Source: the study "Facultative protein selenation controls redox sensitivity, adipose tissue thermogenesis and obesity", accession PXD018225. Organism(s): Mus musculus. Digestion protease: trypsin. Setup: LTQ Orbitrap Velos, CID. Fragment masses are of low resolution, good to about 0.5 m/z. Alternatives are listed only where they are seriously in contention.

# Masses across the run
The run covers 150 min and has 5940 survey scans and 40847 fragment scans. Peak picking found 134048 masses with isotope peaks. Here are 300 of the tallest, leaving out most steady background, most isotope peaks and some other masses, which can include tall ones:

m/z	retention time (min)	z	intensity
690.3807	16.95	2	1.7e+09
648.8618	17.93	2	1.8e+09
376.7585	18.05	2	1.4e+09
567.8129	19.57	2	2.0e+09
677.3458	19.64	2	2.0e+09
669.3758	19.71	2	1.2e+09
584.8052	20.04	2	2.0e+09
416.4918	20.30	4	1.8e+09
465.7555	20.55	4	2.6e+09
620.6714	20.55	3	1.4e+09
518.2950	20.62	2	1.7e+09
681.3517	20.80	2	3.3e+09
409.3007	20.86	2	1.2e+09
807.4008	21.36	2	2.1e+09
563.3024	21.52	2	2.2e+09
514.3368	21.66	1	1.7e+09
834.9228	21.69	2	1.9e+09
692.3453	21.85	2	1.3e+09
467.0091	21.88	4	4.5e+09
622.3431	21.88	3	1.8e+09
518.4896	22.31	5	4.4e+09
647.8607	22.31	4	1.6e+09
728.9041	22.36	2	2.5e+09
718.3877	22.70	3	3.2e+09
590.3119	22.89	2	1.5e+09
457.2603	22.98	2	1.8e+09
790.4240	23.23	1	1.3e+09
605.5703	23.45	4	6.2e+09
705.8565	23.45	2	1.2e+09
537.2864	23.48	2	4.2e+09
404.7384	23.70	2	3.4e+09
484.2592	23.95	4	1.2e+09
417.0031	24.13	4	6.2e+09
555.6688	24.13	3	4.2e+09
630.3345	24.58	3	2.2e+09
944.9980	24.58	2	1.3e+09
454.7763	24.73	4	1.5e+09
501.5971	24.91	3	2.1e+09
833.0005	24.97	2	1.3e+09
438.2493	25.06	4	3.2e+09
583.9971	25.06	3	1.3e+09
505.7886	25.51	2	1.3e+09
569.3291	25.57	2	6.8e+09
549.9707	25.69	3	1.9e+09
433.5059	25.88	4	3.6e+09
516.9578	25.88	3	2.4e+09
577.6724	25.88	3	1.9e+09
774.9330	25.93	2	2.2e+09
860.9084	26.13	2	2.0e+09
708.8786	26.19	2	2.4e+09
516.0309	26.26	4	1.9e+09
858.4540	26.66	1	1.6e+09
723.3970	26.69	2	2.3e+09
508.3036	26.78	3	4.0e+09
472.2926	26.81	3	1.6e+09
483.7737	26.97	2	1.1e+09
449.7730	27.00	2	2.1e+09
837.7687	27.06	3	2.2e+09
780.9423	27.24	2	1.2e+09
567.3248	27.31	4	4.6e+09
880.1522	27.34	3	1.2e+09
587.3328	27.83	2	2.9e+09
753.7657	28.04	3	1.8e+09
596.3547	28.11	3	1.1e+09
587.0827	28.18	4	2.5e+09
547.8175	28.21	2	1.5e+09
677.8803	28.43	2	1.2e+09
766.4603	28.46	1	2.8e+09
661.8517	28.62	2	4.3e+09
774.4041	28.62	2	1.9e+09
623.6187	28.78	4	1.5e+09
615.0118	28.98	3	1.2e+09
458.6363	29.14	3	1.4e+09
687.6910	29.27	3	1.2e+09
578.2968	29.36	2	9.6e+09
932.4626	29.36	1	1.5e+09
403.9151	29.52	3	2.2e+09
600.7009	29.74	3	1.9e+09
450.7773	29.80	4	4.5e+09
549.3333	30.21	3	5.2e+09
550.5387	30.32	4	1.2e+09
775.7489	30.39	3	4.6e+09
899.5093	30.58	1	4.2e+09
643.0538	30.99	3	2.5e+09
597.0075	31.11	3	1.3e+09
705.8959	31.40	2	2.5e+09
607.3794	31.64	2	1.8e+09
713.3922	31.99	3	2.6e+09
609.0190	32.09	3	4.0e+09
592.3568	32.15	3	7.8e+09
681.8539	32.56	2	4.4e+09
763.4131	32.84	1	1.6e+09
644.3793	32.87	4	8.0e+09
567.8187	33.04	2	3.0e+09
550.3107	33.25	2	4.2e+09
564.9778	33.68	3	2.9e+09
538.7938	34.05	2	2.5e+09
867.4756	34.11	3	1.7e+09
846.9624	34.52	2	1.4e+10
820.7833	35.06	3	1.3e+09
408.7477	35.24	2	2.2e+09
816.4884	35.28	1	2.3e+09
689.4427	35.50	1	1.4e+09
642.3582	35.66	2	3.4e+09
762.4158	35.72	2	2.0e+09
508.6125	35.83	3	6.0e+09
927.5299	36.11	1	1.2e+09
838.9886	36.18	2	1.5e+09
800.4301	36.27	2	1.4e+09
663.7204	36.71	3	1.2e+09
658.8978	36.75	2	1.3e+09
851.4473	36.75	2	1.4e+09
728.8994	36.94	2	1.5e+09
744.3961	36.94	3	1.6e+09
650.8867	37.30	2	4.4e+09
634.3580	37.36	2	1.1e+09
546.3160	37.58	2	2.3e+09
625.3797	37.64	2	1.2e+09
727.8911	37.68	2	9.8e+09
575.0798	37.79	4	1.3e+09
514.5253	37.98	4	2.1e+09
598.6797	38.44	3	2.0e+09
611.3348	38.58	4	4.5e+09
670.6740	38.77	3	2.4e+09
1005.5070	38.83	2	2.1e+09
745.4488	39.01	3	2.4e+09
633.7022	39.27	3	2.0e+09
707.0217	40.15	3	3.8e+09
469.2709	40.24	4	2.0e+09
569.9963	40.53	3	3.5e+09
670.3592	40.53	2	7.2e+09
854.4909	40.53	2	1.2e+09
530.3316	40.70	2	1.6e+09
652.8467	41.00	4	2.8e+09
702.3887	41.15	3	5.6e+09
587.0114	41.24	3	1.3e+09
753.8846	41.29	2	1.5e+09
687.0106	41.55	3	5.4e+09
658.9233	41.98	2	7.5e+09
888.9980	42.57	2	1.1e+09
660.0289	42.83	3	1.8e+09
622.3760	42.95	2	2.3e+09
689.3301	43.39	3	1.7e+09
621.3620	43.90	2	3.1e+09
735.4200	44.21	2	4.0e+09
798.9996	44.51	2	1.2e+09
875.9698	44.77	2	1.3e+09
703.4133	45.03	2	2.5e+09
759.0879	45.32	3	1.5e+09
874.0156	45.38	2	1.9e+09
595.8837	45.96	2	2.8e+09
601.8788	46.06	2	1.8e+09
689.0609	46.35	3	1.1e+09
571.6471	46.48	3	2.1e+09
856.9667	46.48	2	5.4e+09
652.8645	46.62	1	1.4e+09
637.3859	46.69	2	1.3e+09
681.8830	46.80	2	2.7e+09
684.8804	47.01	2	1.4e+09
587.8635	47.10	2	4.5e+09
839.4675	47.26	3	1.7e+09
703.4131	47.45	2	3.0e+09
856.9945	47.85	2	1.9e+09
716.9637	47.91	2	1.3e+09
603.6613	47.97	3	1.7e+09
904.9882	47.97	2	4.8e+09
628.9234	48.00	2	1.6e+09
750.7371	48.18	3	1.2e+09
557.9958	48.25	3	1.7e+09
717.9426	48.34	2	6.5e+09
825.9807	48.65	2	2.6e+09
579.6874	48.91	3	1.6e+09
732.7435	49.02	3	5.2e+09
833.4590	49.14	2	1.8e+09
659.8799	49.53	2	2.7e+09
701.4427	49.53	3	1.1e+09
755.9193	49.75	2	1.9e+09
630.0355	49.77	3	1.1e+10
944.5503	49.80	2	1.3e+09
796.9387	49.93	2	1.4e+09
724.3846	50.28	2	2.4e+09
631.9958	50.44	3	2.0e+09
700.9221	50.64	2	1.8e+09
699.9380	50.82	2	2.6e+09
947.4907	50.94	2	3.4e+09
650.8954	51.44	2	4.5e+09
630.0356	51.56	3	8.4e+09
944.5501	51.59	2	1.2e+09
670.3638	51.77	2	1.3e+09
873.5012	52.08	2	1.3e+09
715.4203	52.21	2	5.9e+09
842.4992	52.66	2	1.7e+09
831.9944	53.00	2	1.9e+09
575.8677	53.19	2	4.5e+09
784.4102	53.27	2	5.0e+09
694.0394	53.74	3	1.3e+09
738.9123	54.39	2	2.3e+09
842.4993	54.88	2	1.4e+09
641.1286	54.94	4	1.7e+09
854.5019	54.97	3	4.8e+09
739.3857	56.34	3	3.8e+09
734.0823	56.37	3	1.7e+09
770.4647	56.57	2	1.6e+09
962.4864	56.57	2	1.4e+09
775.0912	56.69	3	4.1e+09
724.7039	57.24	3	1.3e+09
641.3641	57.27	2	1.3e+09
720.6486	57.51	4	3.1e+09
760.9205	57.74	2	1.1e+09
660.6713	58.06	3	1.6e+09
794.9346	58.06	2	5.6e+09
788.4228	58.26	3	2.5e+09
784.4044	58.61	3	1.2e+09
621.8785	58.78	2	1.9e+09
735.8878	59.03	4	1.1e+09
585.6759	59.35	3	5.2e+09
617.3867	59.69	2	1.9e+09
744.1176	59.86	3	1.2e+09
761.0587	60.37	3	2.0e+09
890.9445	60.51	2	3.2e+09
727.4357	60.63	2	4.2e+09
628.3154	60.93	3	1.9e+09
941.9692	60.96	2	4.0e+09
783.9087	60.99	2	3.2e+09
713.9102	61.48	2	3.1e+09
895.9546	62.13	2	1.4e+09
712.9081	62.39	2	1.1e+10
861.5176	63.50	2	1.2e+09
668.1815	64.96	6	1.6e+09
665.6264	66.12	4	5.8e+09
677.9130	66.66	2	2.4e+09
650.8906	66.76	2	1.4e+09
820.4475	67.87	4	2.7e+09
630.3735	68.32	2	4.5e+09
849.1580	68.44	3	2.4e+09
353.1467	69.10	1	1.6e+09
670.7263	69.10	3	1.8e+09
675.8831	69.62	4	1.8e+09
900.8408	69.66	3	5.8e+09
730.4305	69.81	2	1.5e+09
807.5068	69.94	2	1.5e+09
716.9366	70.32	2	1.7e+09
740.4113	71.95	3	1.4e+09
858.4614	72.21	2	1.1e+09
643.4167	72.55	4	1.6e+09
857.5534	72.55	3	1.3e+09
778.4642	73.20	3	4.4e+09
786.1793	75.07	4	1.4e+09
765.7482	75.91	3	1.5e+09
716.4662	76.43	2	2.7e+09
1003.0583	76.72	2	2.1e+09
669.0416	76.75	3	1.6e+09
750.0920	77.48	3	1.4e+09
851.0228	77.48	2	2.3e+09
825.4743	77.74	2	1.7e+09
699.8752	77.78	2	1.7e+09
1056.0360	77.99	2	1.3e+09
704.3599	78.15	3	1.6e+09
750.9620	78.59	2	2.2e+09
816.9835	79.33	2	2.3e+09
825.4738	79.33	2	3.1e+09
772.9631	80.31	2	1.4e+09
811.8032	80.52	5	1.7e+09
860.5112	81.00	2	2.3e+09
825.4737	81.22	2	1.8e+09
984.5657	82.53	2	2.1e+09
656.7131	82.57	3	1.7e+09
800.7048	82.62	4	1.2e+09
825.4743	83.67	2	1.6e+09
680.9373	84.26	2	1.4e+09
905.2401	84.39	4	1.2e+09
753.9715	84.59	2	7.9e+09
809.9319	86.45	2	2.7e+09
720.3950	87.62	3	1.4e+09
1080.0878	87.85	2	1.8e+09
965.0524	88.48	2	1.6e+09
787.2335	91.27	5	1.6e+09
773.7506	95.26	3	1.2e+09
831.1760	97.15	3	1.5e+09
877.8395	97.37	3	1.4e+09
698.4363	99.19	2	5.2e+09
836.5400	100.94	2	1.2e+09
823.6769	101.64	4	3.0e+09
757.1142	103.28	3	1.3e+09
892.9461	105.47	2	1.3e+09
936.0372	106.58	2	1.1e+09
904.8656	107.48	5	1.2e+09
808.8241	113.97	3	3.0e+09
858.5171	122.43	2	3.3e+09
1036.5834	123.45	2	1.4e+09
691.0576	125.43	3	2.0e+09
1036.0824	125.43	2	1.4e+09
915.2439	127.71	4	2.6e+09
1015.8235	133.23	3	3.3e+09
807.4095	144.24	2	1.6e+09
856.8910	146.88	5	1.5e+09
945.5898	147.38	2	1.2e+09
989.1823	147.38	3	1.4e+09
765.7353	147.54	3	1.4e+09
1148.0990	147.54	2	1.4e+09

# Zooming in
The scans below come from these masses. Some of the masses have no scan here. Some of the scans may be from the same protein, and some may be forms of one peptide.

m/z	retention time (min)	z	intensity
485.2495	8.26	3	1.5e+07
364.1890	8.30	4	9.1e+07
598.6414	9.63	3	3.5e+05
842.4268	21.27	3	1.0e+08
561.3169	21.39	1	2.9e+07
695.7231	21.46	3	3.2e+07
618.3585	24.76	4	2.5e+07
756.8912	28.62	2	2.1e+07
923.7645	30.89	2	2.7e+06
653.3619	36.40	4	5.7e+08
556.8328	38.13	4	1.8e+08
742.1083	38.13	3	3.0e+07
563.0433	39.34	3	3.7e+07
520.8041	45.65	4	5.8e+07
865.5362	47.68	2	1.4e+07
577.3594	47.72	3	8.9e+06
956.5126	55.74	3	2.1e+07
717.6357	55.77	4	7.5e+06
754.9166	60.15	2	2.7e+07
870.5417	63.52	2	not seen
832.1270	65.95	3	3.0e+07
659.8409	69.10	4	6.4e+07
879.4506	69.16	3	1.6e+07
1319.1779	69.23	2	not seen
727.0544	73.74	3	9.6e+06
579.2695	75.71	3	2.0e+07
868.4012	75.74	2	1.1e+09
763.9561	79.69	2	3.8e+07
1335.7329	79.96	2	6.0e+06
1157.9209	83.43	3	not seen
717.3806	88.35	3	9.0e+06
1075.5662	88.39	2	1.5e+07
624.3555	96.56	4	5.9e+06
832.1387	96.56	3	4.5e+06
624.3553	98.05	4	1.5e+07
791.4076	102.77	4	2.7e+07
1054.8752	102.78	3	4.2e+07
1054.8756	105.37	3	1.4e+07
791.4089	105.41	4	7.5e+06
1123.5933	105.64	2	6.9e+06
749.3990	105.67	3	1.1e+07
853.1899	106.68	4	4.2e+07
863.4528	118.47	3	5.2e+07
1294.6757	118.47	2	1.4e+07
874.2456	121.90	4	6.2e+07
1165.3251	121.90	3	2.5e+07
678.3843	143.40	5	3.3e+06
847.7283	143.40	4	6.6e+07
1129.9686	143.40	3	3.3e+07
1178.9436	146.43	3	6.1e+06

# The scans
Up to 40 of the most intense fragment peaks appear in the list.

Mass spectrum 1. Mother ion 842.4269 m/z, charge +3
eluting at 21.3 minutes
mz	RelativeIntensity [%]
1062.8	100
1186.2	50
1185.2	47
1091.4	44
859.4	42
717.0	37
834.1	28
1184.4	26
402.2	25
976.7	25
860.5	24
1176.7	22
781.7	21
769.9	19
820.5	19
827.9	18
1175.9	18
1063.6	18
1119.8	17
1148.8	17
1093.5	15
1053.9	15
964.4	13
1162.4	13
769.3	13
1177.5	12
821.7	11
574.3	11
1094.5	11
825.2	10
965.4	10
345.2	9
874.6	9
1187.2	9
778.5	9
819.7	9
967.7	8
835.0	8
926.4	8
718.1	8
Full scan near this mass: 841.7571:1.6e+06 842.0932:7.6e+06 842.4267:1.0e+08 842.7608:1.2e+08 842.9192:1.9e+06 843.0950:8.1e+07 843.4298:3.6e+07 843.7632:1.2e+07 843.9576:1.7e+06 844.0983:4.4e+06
Marked peaks: 345.2 is b1, 402.2 is y3, 574.3 is y5 or b3, 717.0 is y11^2, 769.9 is b10^2, 778.5 is b5, 781.7 is y12^2, 834.1 is b11^2, 859.4 is y8, 860.5 is y8 isotope, 874.6 is y14^2, 926.4 is b13^2, 964.4 is b7, 965.4 is b7 isotope, 976.7 is y16^2 or b14^2, 1062.8 is b16^2, 1091.4 is y18^2, 1093.5 is b8, 1094.5 is b8 isotope, 1119.8 is b17^2, 1175.9 is b18^2
Likeliest peptide: (+229.16)-DTQGFGEESK(+229.16)EPSTGDNIR - firm

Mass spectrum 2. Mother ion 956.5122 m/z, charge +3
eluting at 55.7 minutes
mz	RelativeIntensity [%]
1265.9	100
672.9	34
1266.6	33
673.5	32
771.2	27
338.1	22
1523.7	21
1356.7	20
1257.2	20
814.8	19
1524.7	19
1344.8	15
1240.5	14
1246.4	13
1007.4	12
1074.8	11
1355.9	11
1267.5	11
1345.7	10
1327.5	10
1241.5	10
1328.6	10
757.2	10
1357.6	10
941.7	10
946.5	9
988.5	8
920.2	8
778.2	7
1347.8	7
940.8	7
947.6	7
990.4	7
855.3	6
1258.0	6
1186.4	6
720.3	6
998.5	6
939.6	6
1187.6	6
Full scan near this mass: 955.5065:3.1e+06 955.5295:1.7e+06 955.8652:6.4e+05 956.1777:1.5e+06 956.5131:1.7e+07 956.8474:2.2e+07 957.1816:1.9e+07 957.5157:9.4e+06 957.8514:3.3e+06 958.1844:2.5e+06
Marked peaks: 338.1 is y2, 672.9 is b8^2, 720.3 is b4, 771.2 is b10^2, 814.8 is b11^2, 855.3 is y7, 920.2 is b13^2, 940.8 is y15^2, 988.5 is y16-18^2, 1007.4 is b15^2, 1074.8 is y18^2, 1240.5 is y11, 1241.5 is y11 isotope, 1246.4 is y21^2, 1265.9 is b20^2, 1327.5 is y12, 1328.6 is y12 isotope, 1344.8 is b8, 1345.7 is b8 isotope, 1523.7 is y14, 1524.7 is y14 isotope
Likeliest peptide: (+229.16)-FTNQGPIK(+229.16)PVSPNSSPFGTDYR - good

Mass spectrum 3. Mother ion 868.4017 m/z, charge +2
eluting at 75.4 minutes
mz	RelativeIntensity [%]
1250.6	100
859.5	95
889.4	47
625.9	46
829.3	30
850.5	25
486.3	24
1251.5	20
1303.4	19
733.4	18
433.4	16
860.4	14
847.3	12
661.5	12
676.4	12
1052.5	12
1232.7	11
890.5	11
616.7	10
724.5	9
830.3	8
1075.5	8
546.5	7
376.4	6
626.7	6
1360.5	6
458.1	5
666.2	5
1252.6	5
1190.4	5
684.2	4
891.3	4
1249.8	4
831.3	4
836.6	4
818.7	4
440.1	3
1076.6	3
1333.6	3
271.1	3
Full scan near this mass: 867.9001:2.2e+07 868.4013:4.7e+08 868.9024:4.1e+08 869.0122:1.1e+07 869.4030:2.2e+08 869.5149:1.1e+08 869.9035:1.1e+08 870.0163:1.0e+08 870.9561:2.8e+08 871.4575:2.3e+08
Marked peaks: 271.1 is b1, 376.4 is y1, 433.4 is y2, 458.1 is a3, 486.3 is b3, 546.5 is y3, 625.9 is y8^2, 661.5 is y4, 666.2 is b5-18, 676.4 is y9^2, 684.2 is b5, 724.5 is y10-18^2, 733.4 is y10^2, 829.3 is b6-18, 847.3 is b6, 859.5 is parent-18^2, 889.4 is y5, 890.5 is y5 isotope, 1052.5 is y6, 1075.5 is b7, 1076.6 is b7 isotope, 1190.4 is b8, 1232.7 is y8-18, 1250.6 is y8, 1251.5 is y8 isotope, 1303.4 is b9, 1333.6 is y9-18, 1360.5 is b10
Likeliest peptide: (+42.01)-C(+125.05)NTPTYC(+125.05)DLGK(+229.16) - firm

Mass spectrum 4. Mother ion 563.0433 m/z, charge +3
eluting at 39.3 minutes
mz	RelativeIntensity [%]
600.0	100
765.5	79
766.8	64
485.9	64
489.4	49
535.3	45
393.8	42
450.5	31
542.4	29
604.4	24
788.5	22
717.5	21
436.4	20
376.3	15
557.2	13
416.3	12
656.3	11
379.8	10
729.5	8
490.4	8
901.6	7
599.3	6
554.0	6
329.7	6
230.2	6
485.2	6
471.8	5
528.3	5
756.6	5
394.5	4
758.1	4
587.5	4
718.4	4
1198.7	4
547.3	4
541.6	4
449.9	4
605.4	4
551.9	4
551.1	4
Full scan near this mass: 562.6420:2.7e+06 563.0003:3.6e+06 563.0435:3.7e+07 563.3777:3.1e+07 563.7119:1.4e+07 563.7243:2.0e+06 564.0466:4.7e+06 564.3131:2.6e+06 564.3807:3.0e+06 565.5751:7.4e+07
Marked peaks: 329.7 is b2^2, 376.3 is y1, 393.8 is b3^2, 450.5 is b4^2, 485.9 is b5^2, 489.4 is y2, 490.4 is y2 isotope, 542.4 is b6^2, 551.1 is y8^2, 557.2 is parent-18^3, 587.5 is b1, 600.0 is b7^2, 604.4 is y3, 605.4 is y3 isotope, 656.3 is b8^2, 717.5 is y4, 718.4 is y4 isotope, 788.5 is y5, 901.6 is y6, 1198.7 is b7
Likeliest peptide: (+229.16)-K(+229.16)AQIALDIK(+229.16) - firm

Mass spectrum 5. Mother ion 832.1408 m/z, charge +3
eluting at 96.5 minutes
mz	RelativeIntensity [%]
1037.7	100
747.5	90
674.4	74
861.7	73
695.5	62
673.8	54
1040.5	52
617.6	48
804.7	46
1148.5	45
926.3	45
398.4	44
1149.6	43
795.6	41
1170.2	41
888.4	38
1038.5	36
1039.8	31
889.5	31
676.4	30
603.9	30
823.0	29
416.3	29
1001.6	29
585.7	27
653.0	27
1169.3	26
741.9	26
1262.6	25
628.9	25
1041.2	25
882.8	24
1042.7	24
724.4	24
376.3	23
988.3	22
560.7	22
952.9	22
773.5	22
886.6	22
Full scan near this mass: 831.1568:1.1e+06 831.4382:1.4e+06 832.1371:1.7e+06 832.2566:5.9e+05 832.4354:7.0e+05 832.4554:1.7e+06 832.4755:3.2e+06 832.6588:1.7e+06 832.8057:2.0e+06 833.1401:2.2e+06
Marked peaks: 398.4 is b3^2 or y4-18, 416.3 is y4, 617.6 is b6^2, 747.5 is b8^2, 773.5 is y7, 795.6 is b3, 861.7 is b10^2, 888.4 is y8, 926.3 is b11^2, 1001.6 is y9, 1040.5 is b13^2, 1148.5 is y10
Likeliest peptide: (+229.16)-K(+229.16)HAPC(+125.05)ILFIDEIDAIGR - firm

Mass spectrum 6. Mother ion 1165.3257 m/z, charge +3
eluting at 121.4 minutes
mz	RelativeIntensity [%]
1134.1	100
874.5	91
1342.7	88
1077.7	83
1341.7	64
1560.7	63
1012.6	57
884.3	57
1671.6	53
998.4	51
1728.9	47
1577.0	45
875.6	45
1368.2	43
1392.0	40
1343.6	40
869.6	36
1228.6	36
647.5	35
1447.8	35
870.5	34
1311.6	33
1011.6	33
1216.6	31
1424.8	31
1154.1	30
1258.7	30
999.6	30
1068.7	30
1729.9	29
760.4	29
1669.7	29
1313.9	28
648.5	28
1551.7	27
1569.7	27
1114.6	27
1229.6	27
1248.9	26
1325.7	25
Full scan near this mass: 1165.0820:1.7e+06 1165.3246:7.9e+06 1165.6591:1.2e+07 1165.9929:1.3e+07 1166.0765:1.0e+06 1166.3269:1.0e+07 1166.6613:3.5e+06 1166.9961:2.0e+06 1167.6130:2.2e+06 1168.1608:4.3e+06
Marked peaks: 647.5 is y4, 760.4 is y5, 869.6 is b6, 874.5 is y6, 875.6 is y6 isotope, 884.3 is b14^2, 998.4 is b17^2 or b7, 1011.6 is y7, 1134.1 is y19^2, 1248.9 is y21^2, 1341.7 is b10, 1368.2 is b23^2
Likeliest peptide: (+229.16)-LLEQGVETQNPTQVGTALQVFHNLGTLK(+229.16) - good

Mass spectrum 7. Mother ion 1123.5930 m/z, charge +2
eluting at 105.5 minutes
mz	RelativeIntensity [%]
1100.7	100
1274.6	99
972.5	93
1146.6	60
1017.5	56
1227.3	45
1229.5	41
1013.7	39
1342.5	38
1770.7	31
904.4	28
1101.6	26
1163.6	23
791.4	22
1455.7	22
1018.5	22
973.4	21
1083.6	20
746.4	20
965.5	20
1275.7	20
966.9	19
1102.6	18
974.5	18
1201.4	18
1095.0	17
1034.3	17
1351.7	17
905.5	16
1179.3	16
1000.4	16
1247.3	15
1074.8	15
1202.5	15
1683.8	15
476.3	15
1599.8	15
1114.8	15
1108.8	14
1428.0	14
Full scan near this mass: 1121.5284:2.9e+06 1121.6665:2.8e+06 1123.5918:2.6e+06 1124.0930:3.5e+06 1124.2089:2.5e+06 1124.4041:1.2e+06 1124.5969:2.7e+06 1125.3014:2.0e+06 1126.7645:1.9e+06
Marked peaks: 476.3 is b2, 746.4 is y8, 791.4 is b4, 904.4 is b5, 905.5 is b5 isotope, 972.5 is y10, 973.4 is y10 isotope, 1017.5 is b6, 1018.5 is b6 isotope, 1083.6 is y11-17, 1100.7 is y11, 1101.6 is y11 isotope, 1114.8 is parent-18^2, 1146.6 is b7, 1229.5 is y12, 1274.6 is b8, 1275.7 is b8 isotope, 1342.5 is y13, 1455.7 is y14, 1599.8 is b11, 1683.8 is y15, 1770.7 is y16
Likeliest peptide: (+229.16)-FVSC(+125.05)LLEQPEVSVTGAGR - firm

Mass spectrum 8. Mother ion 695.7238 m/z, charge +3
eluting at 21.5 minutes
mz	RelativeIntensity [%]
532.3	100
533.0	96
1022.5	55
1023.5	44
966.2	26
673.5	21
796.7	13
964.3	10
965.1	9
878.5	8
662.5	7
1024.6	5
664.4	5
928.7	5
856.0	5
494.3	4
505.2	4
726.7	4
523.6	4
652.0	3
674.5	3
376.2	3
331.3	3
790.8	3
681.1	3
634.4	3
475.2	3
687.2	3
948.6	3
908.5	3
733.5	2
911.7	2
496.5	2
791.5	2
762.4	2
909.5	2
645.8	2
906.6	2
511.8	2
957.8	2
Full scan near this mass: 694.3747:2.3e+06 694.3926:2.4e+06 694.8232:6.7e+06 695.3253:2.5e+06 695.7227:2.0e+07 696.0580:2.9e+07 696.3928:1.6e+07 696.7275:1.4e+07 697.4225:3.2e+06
Marked peaks: 331.3 is b1, 376.2 is y1, 494.3 is b2, 505.2 is y2, 532.3 is b5^2, 634.4 is y3, 662.5 is b7^2, 762.4 is y4, 790.8 is b9^2, 796.7 is y9^2, 948.6 is b4, 1022.5 is y6, 1023.5 is y6 isotope
Likeliest peptide: (+229.16)-TYPK(+229.16)DPYQEEK(+229.16) - firm

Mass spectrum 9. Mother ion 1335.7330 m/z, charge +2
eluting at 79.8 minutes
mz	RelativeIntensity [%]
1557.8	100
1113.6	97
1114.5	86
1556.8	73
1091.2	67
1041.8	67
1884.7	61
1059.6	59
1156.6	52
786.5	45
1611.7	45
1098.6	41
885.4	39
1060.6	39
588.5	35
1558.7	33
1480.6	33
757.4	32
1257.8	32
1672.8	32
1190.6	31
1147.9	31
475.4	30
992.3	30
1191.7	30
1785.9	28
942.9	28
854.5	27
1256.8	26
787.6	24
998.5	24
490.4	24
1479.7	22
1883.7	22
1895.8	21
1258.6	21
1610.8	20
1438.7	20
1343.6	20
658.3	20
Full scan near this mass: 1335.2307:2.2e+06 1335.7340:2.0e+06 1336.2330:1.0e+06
Marked peaks: 475.4 is y2, 490.4 is b2, 588.5 is y3, 658.3 is b4, 757.4 is b5, 786.5 is y5, 787.6 is y5 isotope, 885.4 is b6, 942.9 is b15^2, 992.3 is b16^2, 998.5 is b7, 1059.6 is y8, 1060.6 is y8 isotope, 1091.2 is y18^2, 1098.6 is b18^2, 1113.6 is b8, 1114.5 is b8 isotope, 1156.6 is y19^2, 1190.6 is y9, 1191.7 is y9 isotope, 1343.6 is b10, 1438.7 is y11-18, 1480.6 is b11, 1557.8 is y12, 1558.7 is y12 isotope, 1611.7 is b12, 1672.8 is y13, 1785.9 is y14, 1884.7 is b15
Likeliest peptide: (+229.16)-EMPAVQLDTQ(+0.98)HMGTDVVIVK(+229.16) - tentative / (+229.16)-EMPAVQLDTQHMGTDVVIVK(+229.16) at M+1 - speculative
A deamidated peptide is hard to tell from a heavier isotope of the unmodified one.

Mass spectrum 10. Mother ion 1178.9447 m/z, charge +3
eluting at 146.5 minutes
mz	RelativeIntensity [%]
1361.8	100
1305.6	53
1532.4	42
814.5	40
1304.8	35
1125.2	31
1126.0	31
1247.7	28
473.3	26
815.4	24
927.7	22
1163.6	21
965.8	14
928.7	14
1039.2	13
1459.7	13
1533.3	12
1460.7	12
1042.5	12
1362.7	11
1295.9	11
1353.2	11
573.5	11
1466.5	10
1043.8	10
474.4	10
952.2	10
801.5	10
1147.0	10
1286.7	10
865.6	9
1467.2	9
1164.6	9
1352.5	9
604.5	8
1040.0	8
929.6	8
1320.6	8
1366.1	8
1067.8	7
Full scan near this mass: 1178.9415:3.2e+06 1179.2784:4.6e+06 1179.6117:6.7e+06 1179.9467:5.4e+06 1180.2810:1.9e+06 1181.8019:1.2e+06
Marked peaks: 473.3 is y2, 474.4 is y2 isotope, 573.5 is b4 or b10-18^2, 604.5 is y3, 801.5 is b14^2, 814.5 is y5, 815.4 is y5 isotope, 927.7 is y6, 928.7 is y6 isotope, 965.8 is b17^2, 1039.2 is b18^2, 1042.5 is y7, 1067.8 is b19^2, 1125.2 is b20^2, 1163.6 is b10, 1164.6 is b10 isotope, 1286.7 is y9, 1295.9 is b23-18^2, 1304.8 is b23^2, 1466.5 is b26^2, 1532.4 is y26^2
Likeliest peptide: (+229.16)-NGATGPHSPDPLLDEQAFGDLMDLPIMPK(+229.16) - firm

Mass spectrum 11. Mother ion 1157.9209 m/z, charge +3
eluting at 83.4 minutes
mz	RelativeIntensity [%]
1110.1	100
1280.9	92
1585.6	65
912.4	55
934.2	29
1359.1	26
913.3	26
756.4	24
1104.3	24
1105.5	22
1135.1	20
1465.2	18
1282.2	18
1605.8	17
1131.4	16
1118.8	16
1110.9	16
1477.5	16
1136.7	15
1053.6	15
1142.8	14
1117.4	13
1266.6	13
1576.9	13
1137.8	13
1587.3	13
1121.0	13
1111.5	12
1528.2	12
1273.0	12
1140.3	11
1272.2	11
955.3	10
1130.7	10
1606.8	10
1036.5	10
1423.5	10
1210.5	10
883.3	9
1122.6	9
Marked peaks: 756.4 is b5, 912.4 is y7, 913.3 is y7 isotope, 934.2 is y15^2, 1053.6 is b8, 1122.6 is a9 or y9-18, 1140.3 is y9, 1210.5 is y20^2, 1266.6 is y21^2, 1280.9 is b21^2, 1359.1 is y23^2, 1465.2 is y25^2, 1528.2 is b25^2, 1585.6 is b26^2, 1605.8 is b13, 1606.8 is b13 isotope
Likeliest peptide: (+229.16)-NSLPDALLPNLLDRTPNEEIDHQNDDQR - good

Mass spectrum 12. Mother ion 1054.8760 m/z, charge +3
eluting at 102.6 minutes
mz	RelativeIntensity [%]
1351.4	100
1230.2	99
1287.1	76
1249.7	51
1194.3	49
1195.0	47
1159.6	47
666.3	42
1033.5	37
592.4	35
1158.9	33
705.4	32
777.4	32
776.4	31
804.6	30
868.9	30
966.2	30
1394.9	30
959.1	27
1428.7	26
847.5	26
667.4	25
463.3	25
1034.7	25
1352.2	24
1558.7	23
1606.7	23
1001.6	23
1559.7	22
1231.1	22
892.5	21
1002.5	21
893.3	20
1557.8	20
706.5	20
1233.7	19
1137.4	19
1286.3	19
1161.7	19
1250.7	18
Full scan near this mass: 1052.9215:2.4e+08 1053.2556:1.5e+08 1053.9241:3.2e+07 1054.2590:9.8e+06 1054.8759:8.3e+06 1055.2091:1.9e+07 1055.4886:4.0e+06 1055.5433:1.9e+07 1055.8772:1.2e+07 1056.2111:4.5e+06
Marked peaks: 463.3 is y2, 592.4 is y3, 666.3 is b4, 705.4 is y4, 776.4 is y5, 847.5 is y6, 892.5 is b14-18^2, 959.1 is y15^2, 966.2 is b15^2, 1001.6 is b16^2, 1033.5 is y7, 1158.9 is b18^2, 1161.7 is y8, 1194.3 is b19^2, 1286.3 is b21^2, 1557.8 is b12, 1558.7 is b12 isotope
Likeliest peptide: (+229.16)-HAEVPPGTC(+125.05)PVDPFEAQWAALESK(+229.16) - good

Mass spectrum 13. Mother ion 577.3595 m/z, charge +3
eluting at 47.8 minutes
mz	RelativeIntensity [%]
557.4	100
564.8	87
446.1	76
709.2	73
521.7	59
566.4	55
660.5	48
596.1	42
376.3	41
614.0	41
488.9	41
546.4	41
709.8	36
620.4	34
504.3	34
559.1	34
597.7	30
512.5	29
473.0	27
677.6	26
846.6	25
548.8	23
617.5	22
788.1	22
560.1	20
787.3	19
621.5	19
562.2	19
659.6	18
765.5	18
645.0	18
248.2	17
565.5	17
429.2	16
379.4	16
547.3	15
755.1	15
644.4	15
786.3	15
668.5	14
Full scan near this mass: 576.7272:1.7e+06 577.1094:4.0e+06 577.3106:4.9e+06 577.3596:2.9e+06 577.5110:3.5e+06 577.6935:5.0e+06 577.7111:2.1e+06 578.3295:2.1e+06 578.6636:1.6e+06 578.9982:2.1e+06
Marked peaks: 376.3 is y1, 504.3 is y2, 521.7 is b8^2, 557.4 is b9^2, 614.0 is b10^2, 617.5 is y3, 644.4 is y10^2
Likeliest peptide: (+229.16)-TLTLAANQALQK(+229.16) - good

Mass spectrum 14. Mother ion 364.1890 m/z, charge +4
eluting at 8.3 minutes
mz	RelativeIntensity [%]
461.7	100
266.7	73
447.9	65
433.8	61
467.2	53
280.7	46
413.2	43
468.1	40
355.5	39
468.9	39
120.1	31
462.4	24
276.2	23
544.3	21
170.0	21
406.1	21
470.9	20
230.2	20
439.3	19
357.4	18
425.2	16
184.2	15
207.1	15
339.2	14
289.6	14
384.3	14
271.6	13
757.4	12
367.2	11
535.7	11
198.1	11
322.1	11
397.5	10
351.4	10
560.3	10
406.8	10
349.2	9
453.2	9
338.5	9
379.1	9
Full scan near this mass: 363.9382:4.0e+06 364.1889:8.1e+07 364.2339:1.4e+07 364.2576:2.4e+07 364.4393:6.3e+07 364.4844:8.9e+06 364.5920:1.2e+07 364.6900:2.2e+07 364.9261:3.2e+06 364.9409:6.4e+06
Marked peaks: 120.1 is imm(F), 184.2 is b1^2, 207.1 is y3^2, 276.2 is y2, 280.7 is y4^2, 339.2 is a1, 349.2 is y5^2, 367.2 is b1, 379.1 is b4^2, 406.1 is y6^2, 413.2 is y3, 447.9 is b5^2, 470.9 is y7^2, 544.3 is y8^2, 560.3 is y4, 757.4 is b4
Likeliest peptide: (+229.16)-HFENHFHTR - firm

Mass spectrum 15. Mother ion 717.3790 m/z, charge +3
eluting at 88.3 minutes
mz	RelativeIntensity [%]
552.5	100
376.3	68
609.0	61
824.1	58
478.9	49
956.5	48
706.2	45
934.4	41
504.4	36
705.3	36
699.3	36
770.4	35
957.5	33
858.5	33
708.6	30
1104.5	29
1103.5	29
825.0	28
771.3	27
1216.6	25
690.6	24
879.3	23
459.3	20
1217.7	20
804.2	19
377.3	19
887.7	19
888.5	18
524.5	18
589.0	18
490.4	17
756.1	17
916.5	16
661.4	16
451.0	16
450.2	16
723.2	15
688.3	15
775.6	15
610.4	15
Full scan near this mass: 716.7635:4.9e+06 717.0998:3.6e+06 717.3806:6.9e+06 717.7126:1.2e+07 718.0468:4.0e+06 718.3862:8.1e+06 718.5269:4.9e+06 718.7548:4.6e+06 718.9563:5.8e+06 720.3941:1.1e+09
Marked peaks: 376.3 is y1, 377.3 is y1 isotope, 478.9 is b6^2, 504.4 is y2, 524.5 is y6^2, 552.5 is b7^2, 609.0 is b8^2, 688.3 is y4-18, 706.2 is y4, 723.2 is b9^2, 770.4 is b5, 804.2 is y10^2, 824.1 is b11^2, 916.5 is y5-18, 934.4 is y5, 956.5 is b6, 957.5 is b6 isotope, 1103.5 is b7, 1216.6 is b8, 1217.7 is b8 isotope
Likeliest peptide: (+229.16)-QGQNLWFLC(+125.05)DSQK(+229.16) - firm

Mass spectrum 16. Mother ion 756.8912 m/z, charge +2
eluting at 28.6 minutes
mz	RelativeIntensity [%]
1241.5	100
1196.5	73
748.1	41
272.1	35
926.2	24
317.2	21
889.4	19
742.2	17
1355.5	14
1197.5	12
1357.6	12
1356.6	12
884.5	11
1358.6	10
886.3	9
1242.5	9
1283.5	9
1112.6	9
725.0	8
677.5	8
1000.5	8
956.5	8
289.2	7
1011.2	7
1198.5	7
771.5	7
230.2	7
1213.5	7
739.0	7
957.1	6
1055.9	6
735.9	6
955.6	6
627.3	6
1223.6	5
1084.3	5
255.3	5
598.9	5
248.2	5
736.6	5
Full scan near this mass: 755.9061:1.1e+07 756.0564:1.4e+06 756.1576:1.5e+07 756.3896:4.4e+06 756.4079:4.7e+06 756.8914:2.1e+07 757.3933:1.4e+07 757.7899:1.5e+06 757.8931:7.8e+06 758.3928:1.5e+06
Marked peaks: 272.1 is y2, 289.2 is a1, 317.2 is b1, 598.9 is y10^2, 627.3 is b4, 742.2 is y5, 748.1 is parent-18^2, 771.5 is b6, 884.5 is b7, 886.3 is y7, 1000.5 is y8, 1112.6 is b8, 1196.5 is y10, 1197.5 is y10 isotope, 1213.5 is a9, 1223.6 is b9-18, 1241.5 is b9, 1242.5 is b9 isotope
Likeliest peptide: (+229.16)-SPVNGSLC(+125.05)EPR - firm

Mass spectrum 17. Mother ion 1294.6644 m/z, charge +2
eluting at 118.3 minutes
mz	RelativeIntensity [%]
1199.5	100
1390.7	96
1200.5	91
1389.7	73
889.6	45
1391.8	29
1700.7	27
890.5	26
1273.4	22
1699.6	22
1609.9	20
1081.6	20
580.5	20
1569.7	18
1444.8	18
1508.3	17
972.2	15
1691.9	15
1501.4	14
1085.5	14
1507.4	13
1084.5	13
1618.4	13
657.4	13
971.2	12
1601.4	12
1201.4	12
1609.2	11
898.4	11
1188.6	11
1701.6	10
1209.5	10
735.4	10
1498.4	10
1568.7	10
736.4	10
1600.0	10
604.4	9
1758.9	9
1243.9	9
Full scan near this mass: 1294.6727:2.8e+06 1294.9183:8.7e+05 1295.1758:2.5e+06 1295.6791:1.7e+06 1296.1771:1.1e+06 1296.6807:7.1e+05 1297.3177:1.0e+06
Marked peaks: 580.5 is y3, 604.4 is b3, 735.4 is b4, 889.6 is y6, 890.5 is y6 isotope, 898.4 is b5, 1084.5 is b7, 1188.6 is y9-17, 1199.5 is b8, 1200.5 is b8 isotope, 1389.7 is y11, 1568.7 is b12, 1699.6 is b13, 1700.7 is b13 isotope
Likeliest peptide: (+229.16)-VQFMYGEDPSNAMPVIFGK(+229.16) - good

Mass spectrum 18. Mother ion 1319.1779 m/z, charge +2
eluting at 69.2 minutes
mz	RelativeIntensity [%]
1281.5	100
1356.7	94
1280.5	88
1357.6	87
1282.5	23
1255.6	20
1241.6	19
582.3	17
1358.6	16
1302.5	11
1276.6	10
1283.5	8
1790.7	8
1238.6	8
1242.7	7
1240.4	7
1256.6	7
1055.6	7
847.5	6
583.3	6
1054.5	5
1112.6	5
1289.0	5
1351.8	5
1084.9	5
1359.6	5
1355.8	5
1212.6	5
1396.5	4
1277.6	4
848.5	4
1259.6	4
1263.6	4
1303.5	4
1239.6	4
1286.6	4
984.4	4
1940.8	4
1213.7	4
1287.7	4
Marked peaks: 582.3 is y4, 583.3 is y4 isotope, 847.5 is b3, 848.5 is b3 isotope, 984.4 is b4, 1054.5 is y8, 1112.6 is b5, 1241.6 is b6, 1242.7 is b6 isotope, 1263.6 is y10-17, 1280.5 is y10, 1356.7 is b7, 1357.6 is b7 isotope
Likeliest peptide: (+229.16)-MK(+229.16)EHQEDPEMLIDLMYR at M+1 - firm

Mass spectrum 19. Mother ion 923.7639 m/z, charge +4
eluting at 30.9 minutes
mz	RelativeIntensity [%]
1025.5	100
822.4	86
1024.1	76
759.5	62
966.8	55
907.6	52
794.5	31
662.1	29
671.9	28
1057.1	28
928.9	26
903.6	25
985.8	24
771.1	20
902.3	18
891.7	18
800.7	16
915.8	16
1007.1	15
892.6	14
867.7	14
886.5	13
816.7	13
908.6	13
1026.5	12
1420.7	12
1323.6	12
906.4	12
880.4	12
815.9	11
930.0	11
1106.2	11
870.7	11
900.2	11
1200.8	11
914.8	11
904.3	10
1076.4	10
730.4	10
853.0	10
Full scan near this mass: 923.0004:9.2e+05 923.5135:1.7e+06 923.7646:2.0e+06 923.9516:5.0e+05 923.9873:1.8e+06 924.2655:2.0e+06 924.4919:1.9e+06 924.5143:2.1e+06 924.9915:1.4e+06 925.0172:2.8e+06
Marked peaks: 771.1 is b10^2, 794.5 is y5, 800.7 is b16^3, 907.6 is y6, 908.6 is y6 isotope, 928.9 is b20^3, 966.8 is b21^3, 985.8 is b22^3, 1007.1 is b12^2, 1024.1 is b23^3, 1057.1 is b24^3, 1076.4 is y16^2, 1106.2 is b25^3, 1420.7 is y20^2
Likeliest peptide: (+229.16)-RPQPSGSK(+229.16)EDK(+229.16)DGSLEVTGQLGDVM(+15.99)K(+229.16) at M+1 - fair

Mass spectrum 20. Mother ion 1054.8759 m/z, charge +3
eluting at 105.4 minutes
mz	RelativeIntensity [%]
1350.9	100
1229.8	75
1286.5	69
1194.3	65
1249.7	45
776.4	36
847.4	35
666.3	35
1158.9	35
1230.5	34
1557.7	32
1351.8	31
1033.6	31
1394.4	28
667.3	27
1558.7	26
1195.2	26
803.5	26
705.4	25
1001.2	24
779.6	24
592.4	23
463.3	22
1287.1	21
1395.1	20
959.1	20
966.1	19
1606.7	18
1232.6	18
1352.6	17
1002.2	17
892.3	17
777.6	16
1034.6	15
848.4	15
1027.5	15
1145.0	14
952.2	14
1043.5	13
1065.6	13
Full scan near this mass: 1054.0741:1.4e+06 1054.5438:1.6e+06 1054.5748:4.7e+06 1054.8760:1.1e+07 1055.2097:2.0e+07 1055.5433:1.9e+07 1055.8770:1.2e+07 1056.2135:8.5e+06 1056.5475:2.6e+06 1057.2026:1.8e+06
Same precursor as scan 12, but 3 min later. Shared peaks include scan 12's b21^2, y2, y3, y4, y5, y6, y7 and y15^2.
Marked peaks: 463.3 is y2, 592.4 is y3, 666.3 is b4, 705.4 is y4, 776.4 is y5, 777.6 is y5 isotope, 779.6 is b12^2, 803.5 is y12^2, 847.4 is y6, 848.4 is y6 isotope, 892.3 is b14-18^2, 959.1 is y15^2, 966.1 is b15^2, 1033.6 is y7, 1034.6 is y7 isotope, 1065.6 is b17^2, 1158.9 is b18^2, 1194.3 is b19^2, 1229.8 is b20^2, 1232.6 is y9, 1286.5 is b21^2, 1350.9 is b22^2, 1394.4 is b23^2, 1557.7 is b12, 1558.7 is b12 isotope
Likeliest peptide: (+229.16)-HAEVPPGTC(+125.05)PVDPFEAQWAALESK(+229.16) - firm

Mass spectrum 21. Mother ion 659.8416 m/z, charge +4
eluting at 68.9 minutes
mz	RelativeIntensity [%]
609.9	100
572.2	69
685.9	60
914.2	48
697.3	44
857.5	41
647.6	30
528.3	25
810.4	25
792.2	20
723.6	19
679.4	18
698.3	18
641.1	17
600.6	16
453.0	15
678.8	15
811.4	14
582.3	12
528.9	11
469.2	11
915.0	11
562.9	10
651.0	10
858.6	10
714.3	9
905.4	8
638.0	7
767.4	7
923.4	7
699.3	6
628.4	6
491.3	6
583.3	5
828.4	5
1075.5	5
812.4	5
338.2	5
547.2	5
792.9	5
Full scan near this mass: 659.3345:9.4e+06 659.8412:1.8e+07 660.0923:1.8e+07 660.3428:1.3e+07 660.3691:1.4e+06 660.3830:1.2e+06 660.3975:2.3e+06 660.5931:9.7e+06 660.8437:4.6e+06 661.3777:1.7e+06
Marked peaks: 338.2 is y2, 469.2 is y3, 572.2 is b10^3, 582.3 is y4, 609.9 is b11^3, 641.1 is y10^2, 647.6 is b12^3, 678.8 is b7^2, 685.9 is b13^3, 697.3 is y5, 723.6 is b14^3, 767.4 is b15^3, 792.2 is b9^2, 810.4 is y6, 811.4 is y6 isotope, 857.5 is b10^2, 914.2 is b11^2, 923.4 is y7, 1075.5 is b14-18^2
Likeliest peptide: (+229.16)-MK(+229.16)EHQEDPEMLIDLMYR - firm

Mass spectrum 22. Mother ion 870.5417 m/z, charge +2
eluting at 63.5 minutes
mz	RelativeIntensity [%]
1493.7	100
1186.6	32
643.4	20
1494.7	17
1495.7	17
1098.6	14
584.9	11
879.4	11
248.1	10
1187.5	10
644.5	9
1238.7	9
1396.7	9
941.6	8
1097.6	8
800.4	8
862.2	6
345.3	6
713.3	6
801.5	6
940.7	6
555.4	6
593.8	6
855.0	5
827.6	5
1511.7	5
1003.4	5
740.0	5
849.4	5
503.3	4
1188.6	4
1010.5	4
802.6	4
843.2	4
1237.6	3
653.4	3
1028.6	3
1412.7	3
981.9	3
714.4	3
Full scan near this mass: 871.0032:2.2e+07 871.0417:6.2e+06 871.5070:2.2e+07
Marked peaks: 503.3 is b3, 643.4 is y4, 644.5 is y4 isotope, 800.4 is b6, 879.4 is b7-18, 940.7 is y7, 1097.6 is b9, 1237.6 is y10
Likeliest peptide: (+229.16)-VSSPLSPLSPGIK(+229.16) - good

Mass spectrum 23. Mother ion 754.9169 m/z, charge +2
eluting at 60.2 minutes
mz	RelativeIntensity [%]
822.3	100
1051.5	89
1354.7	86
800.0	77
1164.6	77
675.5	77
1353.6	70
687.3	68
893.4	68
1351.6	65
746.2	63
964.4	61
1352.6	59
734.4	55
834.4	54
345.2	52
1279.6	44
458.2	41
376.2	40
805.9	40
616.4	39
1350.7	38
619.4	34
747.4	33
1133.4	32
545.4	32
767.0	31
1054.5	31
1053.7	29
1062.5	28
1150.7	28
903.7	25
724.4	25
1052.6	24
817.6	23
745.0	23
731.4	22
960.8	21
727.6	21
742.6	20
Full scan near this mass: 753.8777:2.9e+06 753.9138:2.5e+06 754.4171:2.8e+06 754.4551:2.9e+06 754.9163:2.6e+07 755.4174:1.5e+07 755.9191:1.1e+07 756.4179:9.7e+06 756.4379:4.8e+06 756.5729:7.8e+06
Marked peaks: 345.2 is b1, 376.2 is y1, 458.2 is b2, 545.4 is b3, 616.4 is b4, 675.5 is y3, 687.3 is b5, 746.2 is parent-18^2, 822.3 is y4, 834.4 is b6, 893.4 is y5, 964.4 is y6, 1051.5 is y7, 1052.6 is y7 isotope, 1062.5 is b7, 1133.4 is b8, 1164.6 is y8
Likeliest peptide: (+229.16)-DLSAAFC(+125.05)AK(+229.16) - firm

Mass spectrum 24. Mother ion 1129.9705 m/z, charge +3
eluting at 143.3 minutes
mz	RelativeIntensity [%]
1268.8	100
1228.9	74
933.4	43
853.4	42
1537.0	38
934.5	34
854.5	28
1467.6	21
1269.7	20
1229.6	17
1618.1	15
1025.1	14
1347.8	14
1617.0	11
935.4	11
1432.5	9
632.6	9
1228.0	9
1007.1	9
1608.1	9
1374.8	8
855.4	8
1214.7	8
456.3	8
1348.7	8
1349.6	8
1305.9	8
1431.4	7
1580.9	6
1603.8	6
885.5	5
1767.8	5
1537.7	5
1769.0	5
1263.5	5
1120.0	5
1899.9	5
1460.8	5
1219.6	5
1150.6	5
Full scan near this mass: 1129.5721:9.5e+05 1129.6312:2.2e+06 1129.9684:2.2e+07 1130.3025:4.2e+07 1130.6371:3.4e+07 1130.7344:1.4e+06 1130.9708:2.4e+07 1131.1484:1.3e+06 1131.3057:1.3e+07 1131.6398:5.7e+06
Marked peaks: 456.3 is y4, 632.6 is b11^2, 853.4 is b7, 854.5 is b7 isotope, 933.4 is y9, 1120.0 is y19^2, 1150.6 is b10, 1228.0 is b20^2, 1263.5 is b11, 1347.8 is y11, 1348.7 is y11 isotope, 1431.4 is y26^2, 1460.8 is y12, 1767.8 is y15, 1769.0 is y15 isotope
Likeliest peptide: (+229.16)-SPLGGPDPAELLLMGSYLGK(+229.16)PGPPEPALR - good

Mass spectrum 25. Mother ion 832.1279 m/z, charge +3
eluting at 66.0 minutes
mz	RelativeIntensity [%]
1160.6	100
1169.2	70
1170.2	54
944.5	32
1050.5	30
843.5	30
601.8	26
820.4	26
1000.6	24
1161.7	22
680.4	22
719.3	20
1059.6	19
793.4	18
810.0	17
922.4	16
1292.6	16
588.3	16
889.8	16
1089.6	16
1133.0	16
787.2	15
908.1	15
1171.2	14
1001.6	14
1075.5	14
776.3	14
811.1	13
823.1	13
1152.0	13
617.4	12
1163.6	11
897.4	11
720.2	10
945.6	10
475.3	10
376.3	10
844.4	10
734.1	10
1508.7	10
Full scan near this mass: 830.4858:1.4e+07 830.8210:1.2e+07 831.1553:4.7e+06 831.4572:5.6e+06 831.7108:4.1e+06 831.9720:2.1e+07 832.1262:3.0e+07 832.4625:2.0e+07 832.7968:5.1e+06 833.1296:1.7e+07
Marked peaks: 601.8 is y8^2, 680.4 is b4, 787.2 is y11^2, 793.4 is b5, 908.1 is y13^2, 922.4 is b6, 944.5 is y6-17, 945.6 is y6-17 isotope, 1050.5 is b7, 1059.6 is y16^2, 1089.6 is y7, 1160.6 is b16^2, 1163.6 is b8, 1292.6 is b9
Likeliest peptide: (+229.16)-FSSELEQIELQNSIK(+229.16)DR - firm

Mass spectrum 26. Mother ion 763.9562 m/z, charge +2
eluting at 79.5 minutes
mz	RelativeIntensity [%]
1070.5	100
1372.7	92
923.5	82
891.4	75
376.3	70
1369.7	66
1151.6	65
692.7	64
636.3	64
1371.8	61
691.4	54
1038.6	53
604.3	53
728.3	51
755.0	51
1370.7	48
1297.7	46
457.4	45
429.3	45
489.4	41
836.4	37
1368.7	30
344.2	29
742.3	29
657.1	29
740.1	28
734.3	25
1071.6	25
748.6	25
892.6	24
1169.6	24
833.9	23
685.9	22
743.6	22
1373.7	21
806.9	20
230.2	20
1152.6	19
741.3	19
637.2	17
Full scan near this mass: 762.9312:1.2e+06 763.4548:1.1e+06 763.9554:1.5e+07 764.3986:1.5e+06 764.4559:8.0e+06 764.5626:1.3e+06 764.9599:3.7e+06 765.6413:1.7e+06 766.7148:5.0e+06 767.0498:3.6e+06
Marked peaks: 344.2 is b2, 376.3 is y1, 429.3 is a3, 457.4 is b3, 489.4 is y2, 604.3 is b4, 636.3 is y3, 637.2 is y3 isotope, 691.4 is b5, 755.0 is parent-18^2, 836.4 is y5, 891.4 is b7, 892.6 is b7 isotope, 923.5 is y6, 1038.6 is b8, 1070.5 is y7, 1071.6 is y7 isotope, 1151.6 is b9, 1152.6 is b9 isotope
Likeliest peptide: (+229.16)-GGIFSAEFLK(+229.16) - firm

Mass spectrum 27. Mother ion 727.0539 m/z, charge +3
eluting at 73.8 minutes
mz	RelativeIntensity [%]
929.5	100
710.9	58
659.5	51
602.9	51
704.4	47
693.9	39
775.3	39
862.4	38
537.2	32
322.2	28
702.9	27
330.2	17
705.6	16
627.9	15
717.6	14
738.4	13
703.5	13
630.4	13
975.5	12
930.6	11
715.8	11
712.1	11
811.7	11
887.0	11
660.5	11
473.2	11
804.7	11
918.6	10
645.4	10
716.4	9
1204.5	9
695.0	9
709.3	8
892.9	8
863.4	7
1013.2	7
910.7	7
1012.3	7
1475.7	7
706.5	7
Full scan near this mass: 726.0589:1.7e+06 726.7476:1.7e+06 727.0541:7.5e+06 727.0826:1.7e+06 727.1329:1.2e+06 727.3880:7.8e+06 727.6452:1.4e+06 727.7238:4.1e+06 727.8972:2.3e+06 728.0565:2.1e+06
Marked peaks: 322.2 is y2, 330.2 is b4^2, 473.2 is b2 or b7^2, 537.2 is b8^2, 602.9 is b9^2, 659.5 is b10^2, 693.9 is b11-18^2, 702.9 is b11^2, 704.4 is y6, 738.4 is b12^2, 775.3 is y7, 862.4 is y8, 863.4 is y8 isotope, 929.5 is b16^2, 975.5 is y9, 1204.5 is b9, 1475.7 is b12
Likeliest peptide: (+229.16)-SRADLTAEMISAPLGDFR - good

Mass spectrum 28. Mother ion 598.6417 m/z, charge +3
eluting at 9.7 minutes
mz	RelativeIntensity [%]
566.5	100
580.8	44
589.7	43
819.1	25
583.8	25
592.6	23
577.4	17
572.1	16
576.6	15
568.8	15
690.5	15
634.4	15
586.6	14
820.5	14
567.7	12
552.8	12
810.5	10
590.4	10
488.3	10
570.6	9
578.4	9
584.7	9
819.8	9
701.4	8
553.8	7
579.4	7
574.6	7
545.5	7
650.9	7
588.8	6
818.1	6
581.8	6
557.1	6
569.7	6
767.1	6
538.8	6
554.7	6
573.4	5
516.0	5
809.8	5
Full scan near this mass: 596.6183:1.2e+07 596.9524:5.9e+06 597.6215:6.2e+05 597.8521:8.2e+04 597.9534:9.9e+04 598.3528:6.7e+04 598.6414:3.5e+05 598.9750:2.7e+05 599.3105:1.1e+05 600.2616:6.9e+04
Marked peaks: 488.3 is y8^2 or b7^2, 552.8 is b8^2, 580.8 is y10^2, 634.4 is b4, 650.9 is b10^2, 690.5 is y6, 701.4 is b11^2, 767.1 is b12^2, 810.5 is b13^2
Likeliest peptide: (+229.16)-STSEQGREPVTMSR - firm

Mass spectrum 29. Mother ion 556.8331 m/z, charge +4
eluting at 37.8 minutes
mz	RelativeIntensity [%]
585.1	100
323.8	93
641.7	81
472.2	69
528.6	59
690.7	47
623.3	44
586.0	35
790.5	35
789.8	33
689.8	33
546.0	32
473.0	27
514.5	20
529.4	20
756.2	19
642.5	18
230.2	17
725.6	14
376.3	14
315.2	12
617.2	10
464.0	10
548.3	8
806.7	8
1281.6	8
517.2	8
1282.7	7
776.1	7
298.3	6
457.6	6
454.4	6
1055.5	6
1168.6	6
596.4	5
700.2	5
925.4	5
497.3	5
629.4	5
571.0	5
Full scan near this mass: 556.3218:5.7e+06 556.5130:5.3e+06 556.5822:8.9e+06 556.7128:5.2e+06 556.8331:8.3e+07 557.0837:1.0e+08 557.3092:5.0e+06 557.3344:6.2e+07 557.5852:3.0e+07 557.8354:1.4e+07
Marked peaks: 323.8 is y3^2, 376.3 is y1, 472.2 is b6^2 or y6^2, 497.3 is b3-17, 514.5 is b3, 528.6 is b7^2 or y7^2, 585.1 is b8^2 or y8^2, 596.4 is b4-17, 617.2 is b14^3, 629.4 is y3-17, 641.7 is b9^2, 689.8 is b10^2, 725.6 is b11^2, 756.2 is y10^2, 789.8 is b12^2, 806.7 is y11^2, 1055.5 is b7, 1168.6 is b8, 1281.6 is b9
Likeliest peptide: (+229.16)-RAGVTC(+125.05)IILPAENRK(+229.16) - firm

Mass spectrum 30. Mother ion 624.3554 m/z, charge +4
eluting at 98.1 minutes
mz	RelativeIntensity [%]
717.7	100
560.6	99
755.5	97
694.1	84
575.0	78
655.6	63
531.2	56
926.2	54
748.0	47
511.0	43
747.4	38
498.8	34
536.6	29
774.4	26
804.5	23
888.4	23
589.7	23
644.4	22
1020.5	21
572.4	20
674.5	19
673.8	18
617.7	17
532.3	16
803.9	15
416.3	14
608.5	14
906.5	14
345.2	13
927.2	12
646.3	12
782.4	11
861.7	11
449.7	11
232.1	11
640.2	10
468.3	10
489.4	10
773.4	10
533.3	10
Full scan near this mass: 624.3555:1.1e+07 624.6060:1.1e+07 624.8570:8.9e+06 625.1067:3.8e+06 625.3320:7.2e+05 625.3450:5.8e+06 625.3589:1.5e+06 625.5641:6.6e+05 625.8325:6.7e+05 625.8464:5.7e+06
The same neutral mass as scan 5, at another charge, but 2 min later. The peaks in common include scan 5's b8^2, b10^2, b11^2, y4, y7 and y8.
Marked peaks: 232.1 is y2, 345.2 is y3, 416.3 is y4, 498.8 is b8^3, 531.2 is y5, 532.3 is y5 isotope, 536.6 is b9^3, 575.0 is y10^2, 617.7 is b6^2 or b11^3, 644.4 is y6, 655.6 is b12^3, 673.8 is b7^2, 694.1 is b13^3, 717.7 is b14^3, 747.4 is b8^2, 755.5 is b15^3 or y7-18, 773.4 is y7, 774.4 is b16^3, 803.9 is b9^2, 861.7 is b10^2, 888.4 is y8, 926.2 is b11^2
Likeliest peptide: (+229.16)-K(+229.16)HAPC(+125.05)ILFIDEIDAIGR - firm

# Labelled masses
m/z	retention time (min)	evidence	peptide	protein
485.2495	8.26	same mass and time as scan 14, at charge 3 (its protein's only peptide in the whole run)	(+229.16)-HFENHFHTR	Dnajb9 (rests on one peptide)
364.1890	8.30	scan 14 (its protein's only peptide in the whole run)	(+229.16)-HFENHFHTR	Dnajb9 (rests on one peptide)
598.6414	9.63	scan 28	(+229.16)-STSEQGREPVTMSR	Cttnbp2nl
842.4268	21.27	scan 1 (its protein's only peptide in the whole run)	(+229.16)-DTQGFGEESK(+229.16)EPSTGDNIR	Smim7 (rests on one peptide)
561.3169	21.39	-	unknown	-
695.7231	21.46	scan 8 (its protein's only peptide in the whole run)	(+229.16)-TYPK(+229.16)DPYQEEK(+229.16)	Acp2 (rests on one peptide)
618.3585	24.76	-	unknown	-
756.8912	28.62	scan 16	(+229.16)-SPVNGSLC(+125.05)EPR	Pom121
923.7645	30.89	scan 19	(+229.16)-RPQPSGSK(+229.16)EDK(+229.16)DGSLEVTGQLGDVM(+15.99)K(+229.16) at M+1 (uncertain)	Lonp1, if the peptide is right
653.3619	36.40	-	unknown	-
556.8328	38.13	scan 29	(+229.16)-RAGVTC(+125.05)IILPAENRK(+229.16)	Lonp1
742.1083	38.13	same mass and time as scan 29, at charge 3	(+229.16)-RAGVTC(+125.05)IILPAENRK(+229.16)	Lonp1
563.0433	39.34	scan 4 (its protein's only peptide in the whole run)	(+229.16)-K(+229.16)AQIALDIK(+229.16)	Mtrex (rests on one peptide)
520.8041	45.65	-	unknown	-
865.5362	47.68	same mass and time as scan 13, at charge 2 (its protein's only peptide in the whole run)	(+229.16)-TLTLAANQALQK(+229.16)	BC094435 protein (Q0VGN5) (rests on one peptide)
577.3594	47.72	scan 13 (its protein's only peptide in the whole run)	(+229.16)-TLTLAANQALQK(+229.16)	BC094435 protein (Q0VGN5) (rests on one peptide)
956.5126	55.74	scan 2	(+229.16)-FTNQGPIK(+229.16)PVSPNSSPFGTDYR	Cttnbp2nl
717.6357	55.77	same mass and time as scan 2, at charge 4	(+229.16)-FTNQGPIK(+229.16)PVSPNSSPFGTDYR	Cttnbp2nl
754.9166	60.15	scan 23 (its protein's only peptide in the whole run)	(+229.16)-DLSAAFC(+125.05)AK(+229.16)	Cox18 (rests on one peptide)
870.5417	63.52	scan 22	(+229.16)-VSSPLSPLSPGIK(+229.16)	Cttnbp2nl
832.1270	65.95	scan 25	(+229.16)-FSSELEQIELQNSIK(+229.16)DR	Tma16
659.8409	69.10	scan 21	(+229.16)-MK(+229.16)EHQEDPEMLIDLMYR	Dock7
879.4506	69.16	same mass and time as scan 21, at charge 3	(+229.16)-MK(+229.16)EHQEDPEMLIDLMYR	Dock7
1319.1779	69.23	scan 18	(+229.16)-MK(+229.16)EHQEDPEMLIDLMYR at M+1	Dock7
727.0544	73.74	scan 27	(+229.16)-SRADLTAEMISAPLGDFR	Cdc42ep4
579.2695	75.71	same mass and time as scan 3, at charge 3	(+42.01)-C(+125.05)NTPTYC(+125.05)DLGK(+229.16)	Vdac3
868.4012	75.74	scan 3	(+42.01)-C(+125.05)NTPTYC(+125.05)DLGK(+229.16)	Vdac3
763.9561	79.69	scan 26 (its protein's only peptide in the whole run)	(+229.16)-GGIFSAEFLK(+229.16)	Bnip3l (rests on one peptide)
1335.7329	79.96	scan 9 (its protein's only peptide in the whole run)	(+229.16)-EMPAVQLDTQ(+0.98)HMGTDVVIVK(+229.16) (uncertain)	Spryd7 (rests on one peptide)
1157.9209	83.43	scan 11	(+229.16)-NSLPDALLPNLLDRTPNEEIDHQNDDQR	Dock7
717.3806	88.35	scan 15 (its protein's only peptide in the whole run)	(+229.16)-QGQNLWFLC(+125.05)DSQK(+229.16)	Baz1b (rests on one peptide)
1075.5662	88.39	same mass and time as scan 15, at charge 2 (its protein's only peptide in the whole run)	(+229.16)-QGQNLWFLC(+125.05)DSQK(+229.16)	Baz1b (rests on one peptide)
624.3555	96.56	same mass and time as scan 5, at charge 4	(+229.16)-K(+229.16)HAPC(+125.05)ILFIDEIDAIGR	Afg3l1
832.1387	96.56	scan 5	(+229.16)-K(+229.16)HAPC(+125.05)ILFIDEIDAIGR	Afg3l1
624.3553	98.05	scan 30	(+229.16)-K(+229.16)HAPC(+125.05)ILFIDEIDAIGR	Afg3l1
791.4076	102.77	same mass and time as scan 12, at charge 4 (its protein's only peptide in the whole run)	(+229.16)-HAEVPPGTC(+125.05)PVDPFEAQWAALESK(+229.16)	Numb (rests on one peptide)
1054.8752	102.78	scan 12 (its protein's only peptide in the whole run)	(+229.16)-HAEVPPGTC(+125.05)PVDPFEAQWAALESK(+229.16)	Numb (rests on one peptide)
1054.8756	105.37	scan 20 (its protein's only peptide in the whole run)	(+229.16)-HAEVPPGTC(+125.05)PVDPFEAQWAALESK(+229.16)	Numb (rests on one peptide)
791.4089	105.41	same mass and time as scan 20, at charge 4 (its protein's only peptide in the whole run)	(+229.16)-HAEVPPGTC(+125.05)PVDPFEAQWAALESK(+229.16)	Numb (rests on one peptide)
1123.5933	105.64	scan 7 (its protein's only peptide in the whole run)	(+229.16)-FVSC(+125.05)LLEQPEVSVTGAGR	Rab3gap1 (rests on one peptide)
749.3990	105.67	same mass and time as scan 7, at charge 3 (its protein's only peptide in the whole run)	(+229.16)-FVSC(+125.05)LLEQPEVSVTGAGR	Rab3gap1 (rests on one peptide)
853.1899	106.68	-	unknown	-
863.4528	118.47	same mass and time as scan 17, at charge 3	(+229.16)-VQFMYGEDPSNAMPVIFGK(+229.16)	Dock7
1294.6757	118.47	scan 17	(+229.16)-VQFMYGEDPSNAMPVIFGK(+229.16)	Dock7
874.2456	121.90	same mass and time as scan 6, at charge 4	(+229.16)-LLEQGVETQNPTQVGTALQVFHNLGTLK(+229.16)	Cog5
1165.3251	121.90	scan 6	(+229.16)-LLEQGVETQNPTQVGTALQVFHNLGTLK(+229.16)	Cog5
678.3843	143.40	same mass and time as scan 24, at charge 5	(+229.16)-SPLGGPDPAELLLMGSYLGK(+229.16)PGPPEPALR	Pom121
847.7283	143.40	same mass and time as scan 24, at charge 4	(+229.16)-SPLGGPDPAELLLMGSYLGK(+229.16)PGPPEPALR	Pom121
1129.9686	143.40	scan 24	(+229.16)-SPLGGPDPAELLLMGSYLGK(+229.16)PGPPEPALR	Pom121
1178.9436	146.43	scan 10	(+229.16)-NGATGPHSPDPLLDEQAFGDLMDLPIMPK(+229.16)	Cdc42ep4

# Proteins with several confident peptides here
- Scans 2, 22 and 28: 3 peptides of CTTNBP2 N-terminal-like protein (Cttnbp2nl, Q99LJ0). These scans cover residues 285-298, 512-533 and 554-566 of its 638 residues.
- Scans 10 and 27: 2 peptides of Cdc42 effector protein 4 (Cdc42ep4, Q9JM96). These scans cover residues 18-35 and 158-186 of its 349 residues.
- Scans 11, 17, 18 and 21: 3 peptides of Dedicator of cytokinesis protein 7 (Dock7, Q8R1A4). These scans cover residues 200-227, 587-605 and 1649-1665 of its 2130 residues.
- Scans 16 and 24: 2 peptides of Nuclear envelope pore membrane protein POM 121 (Pom121, Q8K3Z9). These scans cover residues 105-144 of its 1200 residues.